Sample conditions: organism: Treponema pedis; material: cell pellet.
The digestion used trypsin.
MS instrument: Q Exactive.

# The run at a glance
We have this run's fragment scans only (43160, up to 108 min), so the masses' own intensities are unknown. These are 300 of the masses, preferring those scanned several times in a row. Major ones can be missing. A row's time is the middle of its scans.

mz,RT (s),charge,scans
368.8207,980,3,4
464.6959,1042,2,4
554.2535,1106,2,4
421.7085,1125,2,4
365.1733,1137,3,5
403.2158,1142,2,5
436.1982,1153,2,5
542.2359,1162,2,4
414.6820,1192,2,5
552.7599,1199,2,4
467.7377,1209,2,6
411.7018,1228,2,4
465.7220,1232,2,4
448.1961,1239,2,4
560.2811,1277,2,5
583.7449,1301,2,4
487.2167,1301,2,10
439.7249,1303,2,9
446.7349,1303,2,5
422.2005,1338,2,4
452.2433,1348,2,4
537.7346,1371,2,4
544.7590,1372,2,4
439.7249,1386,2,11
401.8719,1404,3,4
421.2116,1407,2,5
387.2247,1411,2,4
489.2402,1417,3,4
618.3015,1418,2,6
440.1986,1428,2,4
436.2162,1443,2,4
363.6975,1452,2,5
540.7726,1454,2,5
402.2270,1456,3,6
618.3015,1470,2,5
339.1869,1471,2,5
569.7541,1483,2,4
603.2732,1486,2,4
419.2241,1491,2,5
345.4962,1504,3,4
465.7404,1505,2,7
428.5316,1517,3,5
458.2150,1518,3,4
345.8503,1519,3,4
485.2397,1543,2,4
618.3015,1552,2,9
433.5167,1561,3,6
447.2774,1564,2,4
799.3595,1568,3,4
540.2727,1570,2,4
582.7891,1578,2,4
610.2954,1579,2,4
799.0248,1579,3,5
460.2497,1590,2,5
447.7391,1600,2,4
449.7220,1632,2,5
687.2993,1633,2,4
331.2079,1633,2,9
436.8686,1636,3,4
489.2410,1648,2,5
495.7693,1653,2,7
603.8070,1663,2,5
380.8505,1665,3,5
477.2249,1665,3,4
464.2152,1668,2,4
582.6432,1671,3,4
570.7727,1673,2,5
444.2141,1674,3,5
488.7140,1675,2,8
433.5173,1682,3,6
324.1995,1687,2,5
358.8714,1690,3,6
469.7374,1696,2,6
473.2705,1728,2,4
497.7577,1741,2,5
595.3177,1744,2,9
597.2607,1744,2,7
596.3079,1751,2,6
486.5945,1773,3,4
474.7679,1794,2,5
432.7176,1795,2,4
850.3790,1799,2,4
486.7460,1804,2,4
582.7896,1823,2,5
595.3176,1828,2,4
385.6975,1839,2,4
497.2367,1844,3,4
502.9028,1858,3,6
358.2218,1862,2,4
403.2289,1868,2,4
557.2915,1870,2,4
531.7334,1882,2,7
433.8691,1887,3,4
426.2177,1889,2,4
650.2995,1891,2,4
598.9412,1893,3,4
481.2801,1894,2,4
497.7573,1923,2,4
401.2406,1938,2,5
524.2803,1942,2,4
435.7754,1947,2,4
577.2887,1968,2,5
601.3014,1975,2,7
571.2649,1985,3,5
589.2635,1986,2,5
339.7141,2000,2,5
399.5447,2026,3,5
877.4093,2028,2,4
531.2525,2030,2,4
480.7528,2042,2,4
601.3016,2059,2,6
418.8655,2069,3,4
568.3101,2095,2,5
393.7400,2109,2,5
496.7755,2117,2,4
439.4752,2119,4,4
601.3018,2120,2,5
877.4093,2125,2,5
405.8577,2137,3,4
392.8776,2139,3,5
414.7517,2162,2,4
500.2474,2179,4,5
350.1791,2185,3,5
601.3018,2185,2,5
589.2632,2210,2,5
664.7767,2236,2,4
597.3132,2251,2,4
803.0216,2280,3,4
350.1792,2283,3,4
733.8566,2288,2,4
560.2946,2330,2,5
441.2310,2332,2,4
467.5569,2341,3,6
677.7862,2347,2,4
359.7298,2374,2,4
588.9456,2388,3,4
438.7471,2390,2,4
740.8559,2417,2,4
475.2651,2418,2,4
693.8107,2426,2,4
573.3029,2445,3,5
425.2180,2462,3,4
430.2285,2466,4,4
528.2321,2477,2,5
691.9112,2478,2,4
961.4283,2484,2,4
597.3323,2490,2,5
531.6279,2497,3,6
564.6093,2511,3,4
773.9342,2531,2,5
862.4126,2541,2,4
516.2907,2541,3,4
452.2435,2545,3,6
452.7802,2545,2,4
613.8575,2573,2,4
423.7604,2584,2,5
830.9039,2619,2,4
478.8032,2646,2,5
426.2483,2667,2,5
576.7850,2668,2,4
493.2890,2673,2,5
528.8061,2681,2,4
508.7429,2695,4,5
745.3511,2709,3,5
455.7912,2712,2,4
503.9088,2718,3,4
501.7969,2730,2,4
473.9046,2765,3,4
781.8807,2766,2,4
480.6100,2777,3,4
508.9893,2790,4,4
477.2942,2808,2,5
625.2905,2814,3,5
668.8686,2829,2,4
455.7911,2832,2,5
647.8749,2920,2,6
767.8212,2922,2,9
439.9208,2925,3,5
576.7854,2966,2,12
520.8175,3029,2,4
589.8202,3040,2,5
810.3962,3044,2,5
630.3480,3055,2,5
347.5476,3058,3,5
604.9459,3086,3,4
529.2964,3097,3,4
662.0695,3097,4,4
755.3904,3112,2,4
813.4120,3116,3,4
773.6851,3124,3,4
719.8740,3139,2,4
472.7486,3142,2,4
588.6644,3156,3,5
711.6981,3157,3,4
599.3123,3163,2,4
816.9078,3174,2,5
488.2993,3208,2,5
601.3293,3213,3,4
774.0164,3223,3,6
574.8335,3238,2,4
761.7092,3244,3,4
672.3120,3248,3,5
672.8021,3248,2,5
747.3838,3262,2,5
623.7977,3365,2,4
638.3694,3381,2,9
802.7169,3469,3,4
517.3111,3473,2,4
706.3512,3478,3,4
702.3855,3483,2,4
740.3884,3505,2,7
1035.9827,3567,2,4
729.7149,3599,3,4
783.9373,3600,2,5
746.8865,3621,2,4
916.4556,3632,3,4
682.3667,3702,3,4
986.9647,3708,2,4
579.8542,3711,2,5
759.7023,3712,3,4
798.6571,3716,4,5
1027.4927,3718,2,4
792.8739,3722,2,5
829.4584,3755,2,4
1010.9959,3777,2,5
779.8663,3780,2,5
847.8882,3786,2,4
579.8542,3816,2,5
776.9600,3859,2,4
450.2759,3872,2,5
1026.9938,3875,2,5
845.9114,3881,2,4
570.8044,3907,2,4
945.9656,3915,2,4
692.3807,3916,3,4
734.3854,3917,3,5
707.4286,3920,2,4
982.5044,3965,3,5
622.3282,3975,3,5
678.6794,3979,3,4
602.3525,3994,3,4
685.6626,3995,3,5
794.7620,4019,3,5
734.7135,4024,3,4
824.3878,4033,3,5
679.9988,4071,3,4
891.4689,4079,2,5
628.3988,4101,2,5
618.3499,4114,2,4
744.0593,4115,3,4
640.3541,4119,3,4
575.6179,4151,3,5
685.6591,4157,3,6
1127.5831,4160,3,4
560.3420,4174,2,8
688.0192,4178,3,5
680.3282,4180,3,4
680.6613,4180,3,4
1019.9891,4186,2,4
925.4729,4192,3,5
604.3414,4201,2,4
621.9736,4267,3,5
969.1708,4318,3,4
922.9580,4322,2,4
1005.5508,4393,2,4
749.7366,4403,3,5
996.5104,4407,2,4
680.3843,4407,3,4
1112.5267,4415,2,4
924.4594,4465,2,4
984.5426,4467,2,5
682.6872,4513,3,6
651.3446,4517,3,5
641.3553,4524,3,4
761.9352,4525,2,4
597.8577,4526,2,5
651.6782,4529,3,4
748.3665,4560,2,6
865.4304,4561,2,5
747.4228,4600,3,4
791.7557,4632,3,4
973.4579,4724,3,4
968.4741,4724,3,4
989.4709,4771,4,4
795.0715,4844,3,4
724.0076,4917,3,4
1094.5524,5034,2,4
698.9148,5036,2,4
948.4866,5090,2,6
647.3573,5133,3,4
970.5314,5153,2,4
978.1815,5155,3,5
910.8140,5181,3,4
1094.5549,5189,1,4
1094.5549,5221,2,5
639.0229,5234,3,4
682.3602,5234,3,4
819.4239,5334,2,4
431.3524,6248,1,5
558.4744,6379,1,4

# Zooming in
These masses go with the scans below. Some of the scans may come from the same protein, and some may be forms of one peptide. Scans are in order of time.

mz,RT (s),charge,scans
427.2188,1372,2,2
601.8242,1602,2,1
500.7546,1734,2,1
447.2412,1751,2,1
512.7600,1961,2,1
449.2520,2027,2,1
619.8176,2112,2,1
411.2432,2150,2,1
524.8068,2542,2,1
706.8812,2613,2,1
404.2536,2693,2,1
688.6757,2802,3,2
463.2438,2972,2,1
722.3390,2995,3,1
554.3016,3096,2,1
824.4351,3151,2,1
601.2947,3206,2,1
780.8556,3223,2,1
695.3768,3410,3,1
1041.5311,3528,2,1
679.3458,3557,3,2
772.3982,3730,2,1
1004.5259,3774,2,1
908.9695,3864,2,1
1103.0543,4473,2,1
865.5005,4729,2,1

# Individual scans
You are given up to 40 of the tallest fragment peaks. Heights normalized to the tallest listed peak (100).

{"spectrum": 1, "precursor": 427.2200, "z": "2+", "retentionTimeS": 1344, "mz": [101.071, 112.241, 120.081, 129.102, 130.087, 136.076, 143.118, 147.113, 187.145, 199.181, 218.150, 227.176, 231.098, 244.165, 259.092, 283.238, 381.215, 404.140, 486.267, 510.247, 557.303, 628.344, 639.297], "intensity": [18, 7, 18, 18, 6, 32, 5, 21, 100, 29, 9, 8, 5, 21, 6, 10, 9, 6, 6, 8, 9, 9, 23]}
Possible sequences:
- TIEEYAK [99%]
Annotated peaks: 187.145 -> a2, 136.076 -> Y immonium, 639.297 -> y5, 147.113 -> y1, 129.102 -> y1-H2O, 218.150 -> y2, 381.215 -> y3, 510.247 -> y4, 259.092 -> int. EE, 130.087 -> y1-NH3, 231.098 -> int. EE-CO

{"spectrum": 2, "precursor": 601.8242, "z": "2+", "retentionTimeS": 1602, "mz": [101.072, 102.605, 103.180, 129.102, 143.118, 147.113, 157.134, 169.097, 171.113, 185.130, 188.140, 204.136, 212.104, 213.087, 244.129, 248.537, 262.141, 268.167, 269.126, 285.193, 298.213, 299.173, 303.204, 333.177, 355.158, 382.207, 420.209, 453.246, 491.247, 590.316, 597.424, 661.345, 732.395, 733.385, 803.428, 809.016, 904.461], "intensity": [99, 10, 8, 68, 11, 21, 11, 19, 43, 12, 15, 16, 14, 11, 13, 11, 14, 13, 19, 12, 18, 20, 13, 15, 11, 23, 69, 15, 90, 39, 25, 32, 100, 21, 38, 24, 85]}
Possible sequences:
- LGQTAAAVASADK [99%]
Annotated peaks: 732.395 -> y8, 101.072 -> Q immonium, 491.247 -> y5, 420.209 -> y4, 129.102 -> y1-H2O, 171.113 -> b2, 590.316 -> y6, 803.428 -> y9, 661.345 -> y7, 382.207 -> b4-H2O, 147.113 -> y1, 299.173 -> b3, 333.177 -> y3, 453.246 -> b5-H2O, 262.141 -> y2, 244.129 -> y2-H2O, 143.118 -> a2

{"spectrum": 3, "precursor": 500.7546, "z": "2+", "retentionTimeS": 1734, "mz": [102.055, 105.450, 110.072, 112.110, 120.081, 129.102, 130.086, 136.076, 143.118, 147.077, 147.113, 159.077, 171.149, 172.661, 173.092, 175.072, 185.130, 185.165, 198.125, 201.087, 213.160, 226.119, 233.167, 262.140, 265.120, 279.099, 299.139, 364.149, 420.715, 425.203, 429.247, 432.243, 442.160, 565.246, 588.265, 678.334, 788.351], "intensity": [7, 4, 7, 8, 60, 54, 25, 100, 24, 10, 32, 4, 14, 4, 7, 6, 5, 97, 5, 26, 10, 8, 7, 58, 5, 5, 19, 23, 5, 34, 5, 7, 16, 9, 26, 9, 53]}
Possible sequences:
- VIAEYYDK [99%]
Annotated peaks: 136.076 -> Y immonium, 185.165 -> a2, 262.140 -> y2, 129.102 -> y1-H2O, 788.351 -> y6, 425.203 -> y3, 147.113 -> y1, 201.087 -> int. AE, 588.265 -> y4, 130.086 -> y1-NH3, 364.149 -> int. AEY, 442.160 -> int. YYD, 213.160 -> b2, 102.055 -> E immonium, 173.092 -> int. AE-CO, 279.099 -> int. YD, 185.130 -> int. IA

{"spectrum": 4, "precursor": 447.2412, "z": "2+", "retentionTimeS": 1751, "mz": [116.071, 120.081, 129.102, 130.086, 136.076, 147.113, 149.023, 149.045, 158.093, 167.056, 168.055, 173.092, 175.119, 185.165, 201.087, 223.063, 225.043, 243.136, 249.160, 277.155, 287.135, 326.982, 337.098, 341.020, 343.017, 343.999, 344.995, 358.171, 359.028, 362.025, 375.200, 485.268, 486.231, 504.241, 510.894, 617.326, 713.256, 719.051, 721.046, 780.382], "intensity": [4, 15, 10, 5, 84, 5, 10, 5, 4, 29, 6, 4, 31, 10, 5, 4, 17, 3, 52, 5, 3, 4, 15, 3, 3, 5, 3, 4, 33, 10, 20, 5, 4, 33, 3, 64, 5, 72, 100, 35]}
Possible sequences:
- LYIEAER [99%]
Annotated peaks: 136.076 -> Y immonium, 617.326 -> y5, 249.160 -> a2, 780.382 -> y6, 504.241 -> y4, 175.119 -> y1, 375.200 -> y3, 201.087 -> int. EA, 277.155 -> b2, 358.171 -> y3-NH3, 158.093 -> y1-NH3, 486.231 -> y4-H2O, 173.092 -> int. EA-CO, 243.136 -> int. IE, 287.135 -> y2-NH3

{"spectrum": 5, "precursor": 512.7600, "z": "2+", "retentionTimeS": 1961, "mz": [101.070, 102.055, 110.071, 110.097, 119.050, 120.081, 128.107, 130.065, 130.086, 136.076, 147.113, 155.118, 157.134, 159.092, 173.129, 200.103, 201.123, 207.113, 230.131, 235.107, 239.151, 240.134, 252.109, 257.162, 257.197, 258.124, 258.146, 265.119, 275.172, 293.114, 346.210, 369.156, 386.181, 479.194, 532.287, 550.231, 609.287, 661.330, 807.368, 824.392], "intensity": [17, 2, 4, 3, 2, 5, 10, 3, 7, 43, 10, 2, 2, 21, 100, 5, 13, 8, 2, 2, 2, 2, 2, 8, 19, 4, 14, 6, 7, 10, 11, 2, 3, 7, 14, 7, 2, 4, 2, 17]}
Possible sequences:
- TVYEWAQK [99%]
Annotated peaks: 173.129 -> a2, 136.076 -> Y immonium, 159.092 -> W immonium, 101.070 -> Q immonium, 824.392 -> y6, 532.287 -> y4, 258.146 -> y2-NH3, 201.123 -> b2, 346.210 -> y3, 293.114 -> int. YE, 147.113 -> y1, 257.162 -> y2-H2O, 479.194 -> int. YEW, 130.086 -> y1-NH3, 550.231 -> int. YEWA, 275.172 -> y2, 265.119 -> int. YE-CO, 200.103 -> int. AQ, 661.330 -> y5, 258.124 -> int. WA, 386.181 -> int. WAQ, 102.055 -> E immonium, 230.131 -> int. WA-CO, 807.368 -> y6-NH3

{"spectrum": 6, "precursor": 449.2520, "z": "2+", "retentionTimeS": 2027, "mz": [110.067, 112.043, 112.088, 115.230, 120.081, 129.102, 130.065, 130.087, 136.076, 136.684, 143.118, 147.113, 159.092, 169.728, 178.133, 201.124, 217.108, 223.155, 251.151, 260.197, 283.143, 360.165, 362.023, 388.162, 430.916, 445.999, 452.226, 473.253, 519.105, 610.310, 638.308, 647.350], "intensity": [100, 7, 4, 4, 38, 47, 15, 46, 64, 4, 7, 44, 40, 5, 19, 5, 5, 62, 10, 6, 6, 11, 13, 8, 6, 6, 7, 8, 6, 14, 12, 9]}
Possible sequences:
- HIGSGWIK [95%]
Annotated peaks: 223.155 -> a2, 129.102 -> y1-H2O, 130.087 -> y1-NH3, 147.113 -> y1, 159.092 -> W immonium, 610.310 -> a6, 638.308 -> b6, 251.151 -> b2, 647.350 -> y6, 388.162 -> int. GSGW, 452.226 -> b5, 260.197 -> y2

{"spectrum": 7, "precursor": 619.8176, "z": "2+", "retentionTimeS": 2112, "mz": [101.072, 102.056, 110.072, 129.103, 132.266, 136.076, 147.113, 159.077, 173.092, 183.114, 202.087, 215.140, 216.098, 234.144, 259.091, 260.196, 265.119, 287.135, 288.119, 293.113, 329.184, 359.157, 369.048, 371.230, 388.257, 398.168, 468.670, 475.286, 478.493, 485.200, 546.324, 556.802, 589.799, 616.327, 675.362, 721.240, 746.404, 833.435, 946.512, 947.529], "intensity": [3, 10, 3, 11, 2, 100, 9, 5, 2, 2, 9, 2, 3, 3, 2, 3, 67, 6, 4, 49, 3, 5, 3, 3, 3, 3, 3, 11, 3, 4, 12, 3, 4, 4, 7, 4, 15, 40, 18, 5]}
Possible sequences:
- YEISAEASQLK [99%]
Annotated peaks: 136.076 -> Y immonium, 265.119 -> a2, 293.113 -> b2, 833.435 -> y8, 946.512 -> y9, 746.404 -> y7, 546.324 -> y5, 129.103 -> y1-H2O, 475.286 -> y4, 102.056 -> E immonium, 147.113 -> y1, 675.362 -> y6, 287.135 -> int. ASQ, 159.077 -> int. SA, 359.157 -> int. SAEA, 288.119 -> int. SAE, 260.196 -> y2, 216.098 -> int. SQ, 371.230 -> y3-NH3, 388.257 -> y3, 329.184 -> y6-H2O++, 101.072 -> Q immonium

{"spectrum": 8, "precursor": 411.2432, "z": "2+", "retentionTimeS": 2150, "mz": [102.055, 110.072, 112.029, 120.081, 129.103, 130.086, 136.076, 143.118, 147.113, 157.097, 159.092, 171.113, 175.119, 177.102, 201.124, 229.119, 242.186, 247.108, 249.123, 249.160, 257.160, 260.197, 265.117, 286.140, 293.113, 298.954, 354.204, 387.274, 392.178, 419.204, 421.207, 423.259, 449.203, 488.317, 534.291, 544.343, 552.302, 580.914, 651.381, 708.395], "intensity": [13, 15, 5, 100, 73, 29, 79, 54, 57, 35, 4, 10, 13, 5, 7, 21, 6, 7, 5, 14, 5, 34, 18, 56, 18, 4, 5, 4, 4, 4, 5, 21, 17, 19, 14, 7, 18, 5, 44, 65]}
Possible sequences:
- LGVEYLK [98%]
Annotated peaks: 136.076 -> Y immonium, 129.103 -> y1-H2O, 708.395 -> y6, 147.113 -> y1, 286.140 -> int. GVE, 143.118 -> a2, 651.381 -> y5, 157.097 -> int. GV, 260.197 -> y2, 130.086 -> y1-NH3, 423.259 -> y3, 229.119 -> int. VE, 265.117 -> int. EY-CO, 293.113 -> int. EY, 552.302 -> y4, 449.203 -> int. GVEY, 534.291 -> y4-H2O, 102.055 -> E immonium, 171.113 -> b2, 201.124 -> int. VE-CO, 242.186 -> a3

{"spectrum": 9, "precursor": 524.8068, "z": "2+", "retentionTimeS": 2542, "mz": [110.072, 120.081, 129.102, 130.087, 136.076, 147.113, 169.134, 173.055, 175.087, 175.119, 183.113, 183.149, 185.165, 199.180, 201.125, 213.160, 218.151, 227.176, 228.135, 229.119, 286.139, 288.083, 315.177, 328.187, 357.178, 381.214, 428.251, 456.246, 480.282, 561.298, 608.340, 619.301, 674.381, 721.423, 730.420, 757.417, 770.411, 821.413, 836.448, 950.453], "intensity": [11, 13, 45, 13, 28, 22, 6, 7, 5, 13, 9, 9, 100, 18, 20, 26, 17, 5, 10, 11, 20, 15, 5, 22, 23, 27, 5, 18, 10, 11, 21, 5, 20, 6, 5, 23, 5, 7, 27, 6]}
Possible sequences:
- LVDIGAVYAK [99%]
Annotated peaks: 185.165 -> a2, 129.102 -> y1-H2O, 136.076 -> Y immonium, 836.448 -> y8, 381.214 -> y3, 213.160 -> b2, 357.178 -> int. DIGA, 328.187 -> b3, 147.113 -> y1, 608.340 -> y6, 286.139 -> int. DIG, 201.125 -> y2-NH3, 218.151 -> y2, 130.087 -> y1-NH3, 229.119 -> int. DI, 228.135 -> int. GAV, 480.282 -> y4, 721.423 -> y7

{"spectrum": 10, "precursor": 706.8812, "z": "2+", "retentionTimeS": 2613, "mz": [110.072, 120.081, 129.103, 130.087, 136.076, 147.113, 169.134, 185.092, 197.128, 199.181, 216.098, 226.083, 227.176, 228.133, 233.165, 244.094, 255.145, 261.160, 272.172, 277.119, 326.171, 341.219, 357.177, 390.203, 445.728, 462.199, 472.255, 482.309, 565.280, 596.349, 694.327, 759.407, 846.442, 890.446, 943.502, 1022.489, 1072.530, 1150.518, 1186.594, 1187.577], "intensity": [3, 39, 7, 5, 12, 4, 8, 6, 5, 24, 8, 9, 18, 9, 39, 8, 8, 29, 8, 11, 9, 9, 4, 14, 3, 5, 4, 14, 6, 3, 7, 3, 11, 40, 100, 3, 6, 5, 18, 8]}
Possible sequences:
- ILNEPSYNPLPR [99%]
Annotated peaks: 943.502 -> y8, 199.181 -> a2, 227.176 -> b2, 1186.594 -> y10, 482.309 -> y4, 136.076 -> Y immonium, 846.442 -> y7, 341.219 -> b3, 228.133 -> int. LN, 226.083 -> int. NE-H2O, 216.098 -> int. NE-CO, 244.094 -> int. NE, 255.145 -> y2-NH3, 272.172 -> y2, 1072.530 -> y9, 185.092 -> int. PS, 462.199 -> int. PSYN, 357.177 -> int. LNE, 472.255 -> y8++, 759.407 -> y6, 596.349 -> y5
Probably mixed in: IFEMPVESETTK, 2+, precursor 705.85. Ions: 147.113 -> y1, 261.160 -> b2, 390.203 -> b3, 565.280 -> y5, 694.327 -> y6, 890.446 -> y8

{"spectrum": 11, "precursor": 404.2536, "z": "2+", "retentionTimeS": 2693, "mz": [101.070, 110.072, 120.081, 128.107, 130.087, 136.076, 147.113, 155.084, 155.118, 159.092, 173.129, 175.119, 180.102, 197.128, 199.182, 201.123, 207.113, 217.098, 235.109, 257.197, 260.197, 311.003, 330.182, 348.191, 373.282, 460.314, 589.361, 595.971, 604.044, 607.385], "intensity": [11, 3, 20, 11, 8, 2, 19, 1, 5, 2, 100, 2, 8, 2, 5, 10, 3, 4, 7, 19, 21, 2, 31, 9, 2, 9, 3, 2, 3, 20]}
Possible sequences:
- TVFSLIK [95%]
Annotated peaks: 173.129 -> a2, 330.182 -> b3-H2O, 260.197 -> y2, 120.081 -> F immonium, 607.385 -> y5, 147.113 -> y1, 201.123 -> b2, 348.191 -> b3, 460.314 -> y4, 130.087 -> y1-NH3, 235.109 -> int. FS, 217.098 -> int. FS-H2O, 207.113 -> int. FS-CO, 373.282 -> y3

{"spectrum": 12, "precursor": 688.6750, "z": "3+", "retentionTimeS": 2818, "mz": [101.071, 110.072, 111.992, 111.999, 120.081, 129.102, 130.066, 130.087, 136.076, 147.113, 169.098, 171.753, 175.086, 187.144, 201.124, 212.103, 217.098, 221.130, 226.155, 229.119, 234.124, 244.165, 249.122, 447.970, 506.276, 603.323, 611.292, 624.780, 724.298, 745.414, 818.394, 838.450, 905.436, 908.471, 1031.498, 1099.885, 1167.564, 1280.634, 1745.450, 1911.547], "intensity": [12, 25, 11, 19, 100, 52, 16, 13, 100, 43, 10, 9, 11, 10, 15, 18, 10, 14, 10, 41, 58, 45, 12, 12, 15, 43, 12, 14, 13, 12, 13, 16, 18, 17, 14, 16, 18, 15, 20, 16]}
Possible sequences: none found

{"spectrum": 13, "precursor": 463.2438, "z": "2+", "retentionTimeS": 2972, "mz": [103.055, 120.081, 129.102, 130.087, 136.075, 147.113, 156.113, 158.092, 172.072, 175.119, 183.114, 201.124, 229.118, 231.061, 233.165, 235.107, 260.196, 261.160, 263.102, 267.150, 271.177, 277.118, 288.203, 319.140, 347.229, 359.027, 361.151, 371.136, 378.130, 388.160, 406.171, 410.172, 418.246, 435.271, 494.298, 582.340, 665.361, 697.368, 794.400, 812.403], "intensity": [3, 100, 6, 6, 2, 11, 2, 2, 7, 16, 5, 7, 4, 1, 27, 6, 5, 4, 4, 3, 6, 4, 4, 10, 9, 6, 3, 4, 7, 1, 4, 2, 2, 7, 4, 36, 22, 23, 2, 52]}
Possible sequences:
- IDDFFIR [99%]
Annotated peaks: 120.081 -> F immonium, 582.340 -> y4, 233.165 -> int. FI-CO, 697.368 -> y5, 175.119 -> y1, 435.271 -> y3, 201.124 -> a2, 378.130 -> int. DDF, 271.177 -> y2-NH3, 235.107 -> int. DF-CO, 263.102 -> int. DF, 229.118 -> b2, 261.160 -> int. FI, 288.203 -> y2, 418.246 -> y3-NH3, 410.172 -> int. DFF, 158.092 -> y1-NH3, 231.061 -> int. DD

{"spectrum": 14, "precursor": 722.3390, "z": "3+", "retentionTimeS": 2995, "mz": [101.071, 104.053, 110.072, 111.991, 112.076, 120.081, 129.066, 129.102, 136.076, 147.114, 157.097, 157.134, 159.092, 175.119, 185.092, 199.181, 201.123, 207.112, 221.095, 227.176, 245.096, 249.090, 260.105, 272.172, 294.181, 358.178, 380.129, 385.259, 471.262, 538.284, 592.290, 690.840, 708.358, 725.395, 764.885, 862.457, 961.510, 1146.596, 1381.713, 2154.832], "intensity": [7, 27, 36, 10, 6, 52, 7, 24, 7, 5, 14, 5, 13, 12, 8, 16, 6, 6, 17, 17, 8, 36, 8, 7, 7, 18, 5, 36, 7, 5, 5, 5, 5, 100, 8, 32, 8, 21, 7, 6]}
Possible sequences: unidentified

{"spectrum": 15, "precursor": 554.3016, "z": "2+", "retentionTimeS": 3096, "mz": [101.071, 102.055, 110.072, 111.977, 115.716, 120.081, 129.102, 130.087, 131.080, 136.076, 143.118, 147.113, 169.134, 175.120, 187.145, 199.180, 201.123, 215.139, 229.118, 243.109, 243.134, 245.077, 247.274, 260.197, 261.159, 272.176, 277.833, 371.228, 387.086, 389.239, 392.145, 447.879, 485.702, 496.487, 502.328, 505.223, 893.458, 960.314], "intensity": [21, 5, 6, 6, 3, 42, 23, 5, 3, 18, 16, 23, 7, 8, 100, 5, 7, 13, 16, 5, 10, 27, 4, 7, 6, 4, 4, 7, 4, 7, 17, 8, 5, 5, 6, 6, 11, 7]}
Possible sequences:
- TLDEFIEIK [99%]
Annotated peaks: 187.145 -> a2, 120.081 -> F immonium, 245.077 -> int. DE, 129.102 -> y1-H2O, 147.113 -> y1, 392.145 -> int. DEF, 229.118 -> int. LD, 215.139 -> b2, 893.458 -> y7, 243.134 -> int. IE, 371.228 -> y3-H2O, 260.197 -> y2, 201.123 -> int. LD-CO, 389.239 -> y3, 502.328 -> y4, 261.159 -> int. FI, 102.055 -> E immonium, 130.087 -> y1-NH3

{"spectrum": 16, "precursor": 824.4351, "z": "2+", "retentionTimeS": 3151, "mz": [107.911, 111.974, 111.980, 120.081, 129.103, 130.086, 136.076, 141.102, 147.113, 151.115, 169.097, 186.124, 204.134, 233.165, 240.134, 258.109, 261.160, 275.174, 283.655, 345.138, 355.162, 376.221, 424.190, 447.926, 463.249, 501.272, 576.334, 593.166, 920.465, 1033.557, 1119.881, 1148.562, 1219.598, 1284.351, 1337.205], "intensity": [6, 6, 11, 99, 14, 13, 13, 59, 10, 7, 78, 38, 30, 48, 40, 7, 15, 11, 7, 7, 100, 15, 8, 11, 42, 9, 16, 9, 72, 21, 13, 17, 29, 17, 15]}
Possible sequences:
- LFPAADISEQISTAGK [99%]
Annotated peaks: 355.162 -> int. PAAD, 120.081 -> F immonium, 169.097 -> int. PA, 920.465 -> y9, 141.102 -> int. PA-CO, 233.165 -> a2, 463.249 -> y5, 240.134 -> int. PAA, 186.124 -> y2-H2O, 204.134 -> y2, 1219.598 -> y12, 1033.557 -> y10, 1148.562 -> y11, 576.334 -> y6, 261.160 -> b2, 376.221 -> y4, 129.103 -> y1-H2O, 130.086 -> y1-NH3, 275.174 -> y3, 147.113 -> y1, 345.138 -> int. SEQ, 258.109 -> int. EQ

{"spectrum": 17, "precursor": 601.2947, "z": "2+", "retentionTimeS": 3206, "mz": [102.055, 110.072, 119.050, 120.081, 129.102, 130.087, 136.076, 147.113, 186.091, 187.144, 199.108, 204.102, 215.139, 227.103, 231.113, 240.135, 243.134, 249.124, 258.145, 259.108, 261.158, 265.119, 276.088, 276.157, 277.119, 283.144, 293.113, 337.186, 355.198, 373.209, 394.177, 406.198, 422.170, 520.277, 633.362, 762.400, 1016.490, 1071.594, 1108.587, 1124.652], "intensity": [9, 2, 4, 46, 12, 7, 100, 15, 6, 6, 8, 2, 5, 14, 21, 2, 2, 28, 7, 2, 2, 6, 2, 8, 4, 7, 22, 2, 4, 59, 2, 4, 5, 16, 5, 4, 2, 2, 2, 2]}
Possible sequences:
- EFYELFPEK [99%]
Annotated peaks: 136.076 -> Y immonium, 373.209 -> y3, 120.081 -> F immonium, 249.124 -> a2, 293.113 -> int. YE, 520.277 -> y4, 147.113 -> y1, 227.103 -> int. PE, 129.102 -> y1-H2O, 102.055 -> a1, 276.157 -> y2, 199.108 -> int. PE-CO, 130.087 -> y1-NH3, 258.145 -> y2-H2O, 265.119 -> int. YE-CO, 422.170 -> b3-H2O, 215.139 -> int. EL-CO, 633.362 -> y5, 406.198 -> int. YEL, 277.119 -> b2, 355.198 -> y3-H2O, 762.400 -> y6, 243.134 -> int. EL, 261.158 -> int. LF, 259.108 -> b2-H2O

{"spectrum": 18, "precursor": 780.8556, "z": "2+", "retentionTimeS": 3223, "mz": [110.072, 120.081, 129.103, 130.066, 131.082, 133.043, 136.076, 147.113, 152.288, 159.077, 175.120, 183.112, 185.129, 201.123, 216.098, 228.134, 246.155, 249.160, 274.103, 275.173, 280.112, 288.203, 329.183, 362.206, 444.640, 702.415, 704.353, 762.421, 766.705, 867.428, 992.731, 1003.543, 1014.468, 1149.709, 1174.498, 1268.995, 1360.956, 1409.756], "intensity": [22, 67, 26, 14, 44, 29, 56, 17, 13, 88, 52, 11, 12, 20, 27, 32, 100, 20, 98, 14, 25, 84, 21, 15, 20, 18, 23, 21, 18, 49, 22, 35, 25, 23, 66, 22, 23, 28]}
Possible sequences:
- SADLC(cam)FYLTEDAR [99%]
Annotated peaks: 246.155 -> y2, 274.103 -> b3, 159.077 -> b2, 120.081 -> F immonium, 1174.498 -> y9, 136.076 -> Y immonium, 175.120 -> y1, 867.428 -> y7, 131.082 -> a2, 133.043 -> C(cam) immonium, 704.353 -> y6

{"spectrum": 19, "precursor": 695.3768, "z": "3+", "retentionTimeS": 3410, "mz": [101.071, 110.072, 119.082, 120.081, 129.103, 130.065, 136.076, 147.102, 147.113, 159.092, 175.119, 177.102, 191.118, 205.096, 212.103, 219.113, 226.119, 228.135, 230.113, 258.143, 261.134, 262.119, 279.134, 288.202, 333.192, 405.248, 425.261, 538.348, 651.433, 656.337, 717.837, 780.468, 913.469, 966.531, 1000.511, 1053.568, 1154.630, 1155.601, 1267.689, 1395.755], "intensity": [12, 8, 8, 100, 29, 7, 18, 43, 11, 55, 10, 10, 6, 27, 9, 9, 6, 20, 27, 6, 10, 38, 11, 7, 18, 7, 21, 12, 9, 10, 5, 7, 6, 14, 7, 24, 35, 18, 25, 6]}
Possible sequences:
- FGGVTQVQLTSGEELLHLR [99%]
Annotated peaks: 120.081 -> F immonium, 262.119 -> b3, 1154.630 -> y10, 230.113 -> int. TQ, 205.096 -> b2, 1267.689 -> y11, 1053.568 -> y9, 425.261 -> y3, 228.135 -> int. QV, 966.531 -> y8, 101.071 -> Q immonium, 538.348 -> y4, 175.119 -> y1, 177.102 -> a2, 212.103 -> int. TQ-H2O, 651.433 -> y5, 110.072 -> H immonium, 780.468 -> y6, 288.202 -> y2, 1395.755 -> y12, 913.469 -> b9-NH3, 258.143 -> int. GVT

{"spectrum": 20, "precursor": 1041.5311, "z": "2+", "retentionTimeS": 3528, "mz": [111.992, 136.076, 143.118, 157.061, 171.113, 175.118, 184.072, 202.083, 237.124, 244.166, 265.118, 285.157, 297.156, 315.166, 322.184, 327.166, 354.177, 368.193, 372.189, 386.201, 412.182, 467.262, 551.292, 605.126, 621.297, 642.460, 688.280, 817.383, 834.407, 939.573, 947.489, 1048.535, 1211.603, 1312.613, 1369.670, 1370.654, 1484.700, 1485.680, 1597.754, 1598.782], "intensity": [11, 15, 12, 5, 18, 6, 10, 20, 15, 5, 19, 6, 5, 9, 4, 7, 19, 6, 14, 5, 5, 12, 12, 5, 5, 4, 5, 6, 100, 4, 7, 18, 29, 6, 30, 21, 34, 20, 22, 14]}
Possible sequences:
- AVNSLIDGTYTLPGEQTFR [99%]
Annotated peaks: 834.407 -> y7, 1484.700 -> y13, 1369.670 -> y12, 1211.603 -> y10, 1597.754 -> y14, 202.083 -> int. NS, 265.118 -> int. TY, 354.177 -> b4-H2O, 1048.535 -> y9, 171.113 -> b2, 237.124 -> int. TY-CO, 136.076 -> Y immonium, 372.189 -> b4, 467.262 -> b5-H2O, 143.118 -> a2, 551.292 -> y4, 184.072 -> int. NS-H2O, 315.166 -> int. NSL, 947.489 -> y8, 817.383 -> y7-NH3, 175.118 -> y1, 285.157 -> b3, 297.156 -> int. NSL-H2O, 412.182 -> int. PGEQ, 322.184 -> y2

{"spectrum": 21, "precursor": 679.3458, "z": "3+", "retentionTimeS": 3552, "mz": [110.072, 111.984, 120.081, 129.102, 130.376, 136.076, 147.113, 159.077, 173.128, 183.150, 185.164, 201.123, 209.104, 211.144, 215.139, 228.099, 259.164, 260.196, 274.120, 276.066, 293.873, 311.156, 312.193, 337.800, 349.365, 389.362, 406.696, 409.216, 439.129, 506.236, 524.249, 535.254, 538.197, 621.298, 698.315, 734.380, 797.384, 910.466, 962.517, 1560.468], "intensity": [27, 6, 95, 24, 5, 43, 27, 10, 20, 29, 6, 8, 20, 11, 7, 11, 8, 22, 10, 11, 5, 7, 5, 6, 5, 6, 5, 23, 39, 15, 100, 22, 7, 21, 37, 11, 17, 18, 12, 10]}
Possible sequences:
- HASLDPITGSFLVYC(cam)DIK [99%]
Annotated peaks: 524.249 -> b5, 120.081 -> F immonium, 136.076 -> Y immonium, 439.129 -> int. YC(cam)D, 698.315 -> y5, 183.150 -> int. PI-CO, 110.072 -> H immonium, 147.113 -> y1, 129.102 -> y1-H2O, 409.216 -> b4, 260.196 -> y2, 535.254 -> y4, 621.298 -> b6, 173.128 -> int. SL-CO, 209.104 -> b2, 910.466 -> y7, 797.384 -> y6, 506.236 -> b5-H2O, 211.144 -> int. PI, 734.380 -> b7, 276.066 -> int. C(cam)D, 159.077 -> int. AS, 201.123 -> int. SL, 538.197 -> int. VYC(cam)D, 311.156 -> b6++, 215.139 -> int. IT, 312.193 -> int. PIT

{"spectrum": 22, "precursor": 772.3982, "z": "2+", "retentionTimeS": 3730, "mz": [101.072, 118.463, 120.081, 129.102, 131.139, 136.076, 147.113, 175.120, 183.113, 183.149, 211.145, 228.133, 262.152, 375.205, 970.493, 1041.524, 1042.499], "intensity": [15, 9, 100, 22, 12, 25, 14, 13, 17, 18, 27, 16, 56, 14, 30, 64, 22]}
Possible sequences:
- GAVFQAGILYFDSR [85%]
Annotated peaks: 120.081 -> F immonium, 1041.524 -> y9, 262.152 -> y2, 970.493 -> y8, 136.076 -> Y immonium, 228.133 -> b3, 101.072 -> a2, 375.205 -> b4, 175.120 -> y1

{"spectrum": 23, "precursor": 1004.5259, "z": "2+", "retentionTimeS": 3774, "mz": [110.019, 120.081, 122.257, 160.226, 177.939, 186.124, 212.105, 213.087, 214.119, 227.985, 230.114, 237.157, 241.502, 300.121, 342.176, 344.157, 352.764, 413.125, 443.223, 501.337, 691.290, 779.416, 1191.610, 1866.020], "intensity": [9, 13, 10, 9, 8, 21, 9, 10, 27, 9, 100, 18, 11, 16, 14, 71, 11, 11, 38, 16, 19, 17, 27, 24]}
Possible sequences:
- TQNVFINPDSIYDIQIK [90%]
Annotated peaks: 230.114 -> b2, 344.157 -> b3, 443.223 -> b4, 214.119 -> int. NV, 1191.610 -> y10, 186.124 -> int. NV-CO, 691.290 -> int. PDSIYD, 779.416 -> y6, 501.337 -> y4, 342.176 -> int. QNV, 120.081 -> F immonium, 213.087 -> b2-NH3, 212.105 -> b2-H2O

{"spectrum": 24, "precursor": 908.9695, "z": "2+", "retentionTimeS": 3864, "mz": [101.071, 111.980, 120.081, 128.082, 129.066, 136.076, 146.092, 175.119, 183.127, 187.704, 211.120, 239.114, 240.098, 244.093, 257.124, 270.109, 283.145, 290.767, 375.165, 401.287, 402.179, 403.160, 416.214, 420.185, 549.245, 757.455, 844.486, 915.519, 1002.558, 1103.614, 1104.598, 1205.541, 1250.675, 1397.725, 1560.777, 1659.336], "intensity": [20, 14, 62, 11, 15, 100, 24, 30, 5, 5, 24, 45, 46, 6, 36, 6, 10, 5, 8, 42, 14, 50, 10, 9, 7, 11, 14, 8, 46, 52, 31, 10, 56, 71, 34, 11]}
Possible sequences:
- QQYFFTSASLQDIIR [99%]
Annotated peaks: 136.076 -> Y immonium, 1397.725 -> y12, 120.081 -> F immonium, 1250.675 -> y11, 1103.614 -> y10, 403.160 -> b3-NH3, 240.098 -> b2-NH3, 1002.558 -> y9, 239.114 -> b2-H2O, 401.287 -> y3, 257.124 -> b2, 175.119 -> y1, 101.071 -> a1, 402.179 -> b3-H2O, 844.486 -> y7, 757.455 -> y6, 420.185 -> b3, 915.519 -> y8, 549.245 -> b4-H2O, 244.093 -> int. QD

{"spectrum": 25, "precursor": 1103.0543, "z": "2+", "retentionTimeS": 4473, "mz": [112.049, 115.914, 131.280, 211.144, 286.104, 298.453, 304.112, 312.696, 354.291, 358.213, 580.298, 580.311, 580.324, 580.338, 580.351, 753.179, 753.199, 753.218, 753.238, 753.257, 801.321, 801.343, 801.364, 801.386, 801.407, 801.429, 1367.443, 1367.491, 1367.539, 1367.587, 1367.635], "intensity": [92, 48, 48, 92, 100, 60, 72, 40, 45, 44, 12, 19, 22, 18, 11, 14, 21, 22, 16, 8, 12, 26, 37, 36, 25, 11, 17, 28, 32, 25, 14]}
Possible sequences: unassigned

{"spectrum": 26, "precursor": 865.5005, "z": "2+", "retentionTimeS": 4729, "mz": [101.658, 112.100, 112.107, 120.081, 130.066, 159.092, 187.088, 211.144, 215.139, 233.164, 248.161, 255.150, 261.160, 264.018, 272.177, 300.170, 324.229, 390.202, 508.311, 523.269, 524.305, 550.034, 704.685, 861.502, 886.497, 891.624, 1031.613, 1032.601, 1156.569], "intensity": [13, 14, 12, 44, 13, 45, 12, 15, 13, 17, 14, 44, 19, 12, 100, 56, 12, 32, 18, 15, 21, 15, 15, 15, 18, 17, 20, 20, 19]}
Possible sequences:
- WLLTANPLLAEFITK [90%]
Annotated peaks: 272.177 -> a2, 300.170 -> b2, 159.092 -> W immonium, 120.081 -> F immonium, 390.202 -> int. EFI, 524.305 -> int. PLLAE, 1031.613 -> y9, 261.160 -> int. FI, 508.311 -> y4, 233.164 -> int. FI-CO, 211.144 -> int. PL, 248.161 -> y2, 215.139 -> int. LT, 324.229 -> int. PLL

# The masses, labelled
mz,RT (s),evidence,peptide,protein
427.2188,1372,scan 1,TIEEYAK,glgP
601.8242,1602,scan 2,LGQTAAAVASADK,EF-hand domain-containing protein (S5ZK95)
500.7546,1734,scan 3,VIAEYYDK,glgP
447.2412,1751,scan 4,LYIEAER,EF-hand domain-containing protein (S5ZK95)
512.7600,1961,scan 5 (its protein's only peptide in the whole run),TVYEWAQK,Putative PTS system fructose-specific EIIABC component (A0A0B7GUS7) (rests on one peptide)
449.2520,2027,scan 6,HIGSGWIK,glgP
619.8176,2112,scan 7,YEISAEASQLK,Guanylate cyclase domain-containing protein (S5ZXZ1)
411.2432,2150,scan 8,LGVEYLK,EF-hand domain-containing protein (S5ZK95)
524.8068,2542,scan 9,LVDIGAVYAK,Guanylate cyclase domain-containing protein (S5ZXZ1)
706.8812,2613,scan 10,ILNEPSYNPLPR,glgP
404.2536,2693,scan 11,TVFSLIK,Guanylate cyclase domain-containing protein (S5ZXZ1)
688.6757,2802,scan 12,no label,-
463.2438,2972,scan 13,IDDFFIR,EF-hand domain-containing protein (S5ZK95)
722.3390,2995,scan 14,no label,-
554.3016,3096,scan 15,TLDEFIEIK,glgP
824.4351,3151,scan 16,LFPAADISEQISTAGK,glgP
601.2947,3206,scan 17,EFYELFPEK,glgP
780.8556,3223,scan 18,SADLC(cam)FYLTEDAR,EF-hand domain-containing protein (S5ZK95)
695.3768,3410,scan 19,FGGVTQVQLTSGEELLHLR,EF-hand domain-containing protein (S5ZK95)
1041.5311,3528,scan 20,AVNSLIDGTYTLPGEQTFR,glgP
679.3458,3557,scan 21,HASLDPITGSFLVYC(cam)DIK,EF-hand domain-containing protein (S5ZK95)
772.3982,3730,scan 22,GAVFQAGILYFDSR,EF-hand domain-containing protein (S5ZK95)
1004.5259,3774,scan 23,TQNVFINPDSIYDIQIK,glgP
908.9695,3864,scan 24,QQYFFTSASLQDIIR,glgP
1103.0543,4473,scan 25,no label,-
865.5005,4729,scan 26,WLLTANPLLAEFITK,glgP

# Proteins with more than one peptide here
- Scans 1, 3, 6, 10, 15, 16, 17, 20, 23, 24 and 26: 11 peptides of Alpha-1,4 glucan phosphorylase (glgP, S5ZNQ0, Treponema pedis). These scans cover residues 281-295, 446-454, 467-489, 506-514, 528-544, 566-577, 632-647, 718-736, 770-777 and 799-805 of its 816 residues.
- Scans 2, 4, 8, 13, 18, 19, 21 and 22: 8 peptides of EF-hand domain-containing protein (TPE_0511, S5ZK95, Treponema pedis). These scans cover residues 16-34, 230-236, 348-354, 373-379, 413-457 and 541-553 of its 718 residues.
- Scans 7, 9 and 11: 3 peptides of Guanylate cyclase domain-containing protein (TPE_0347, S5ZXZ1, Treponema pedis). These scans cover residues 72-78, 156-166 and 196-205 of its 251 residues.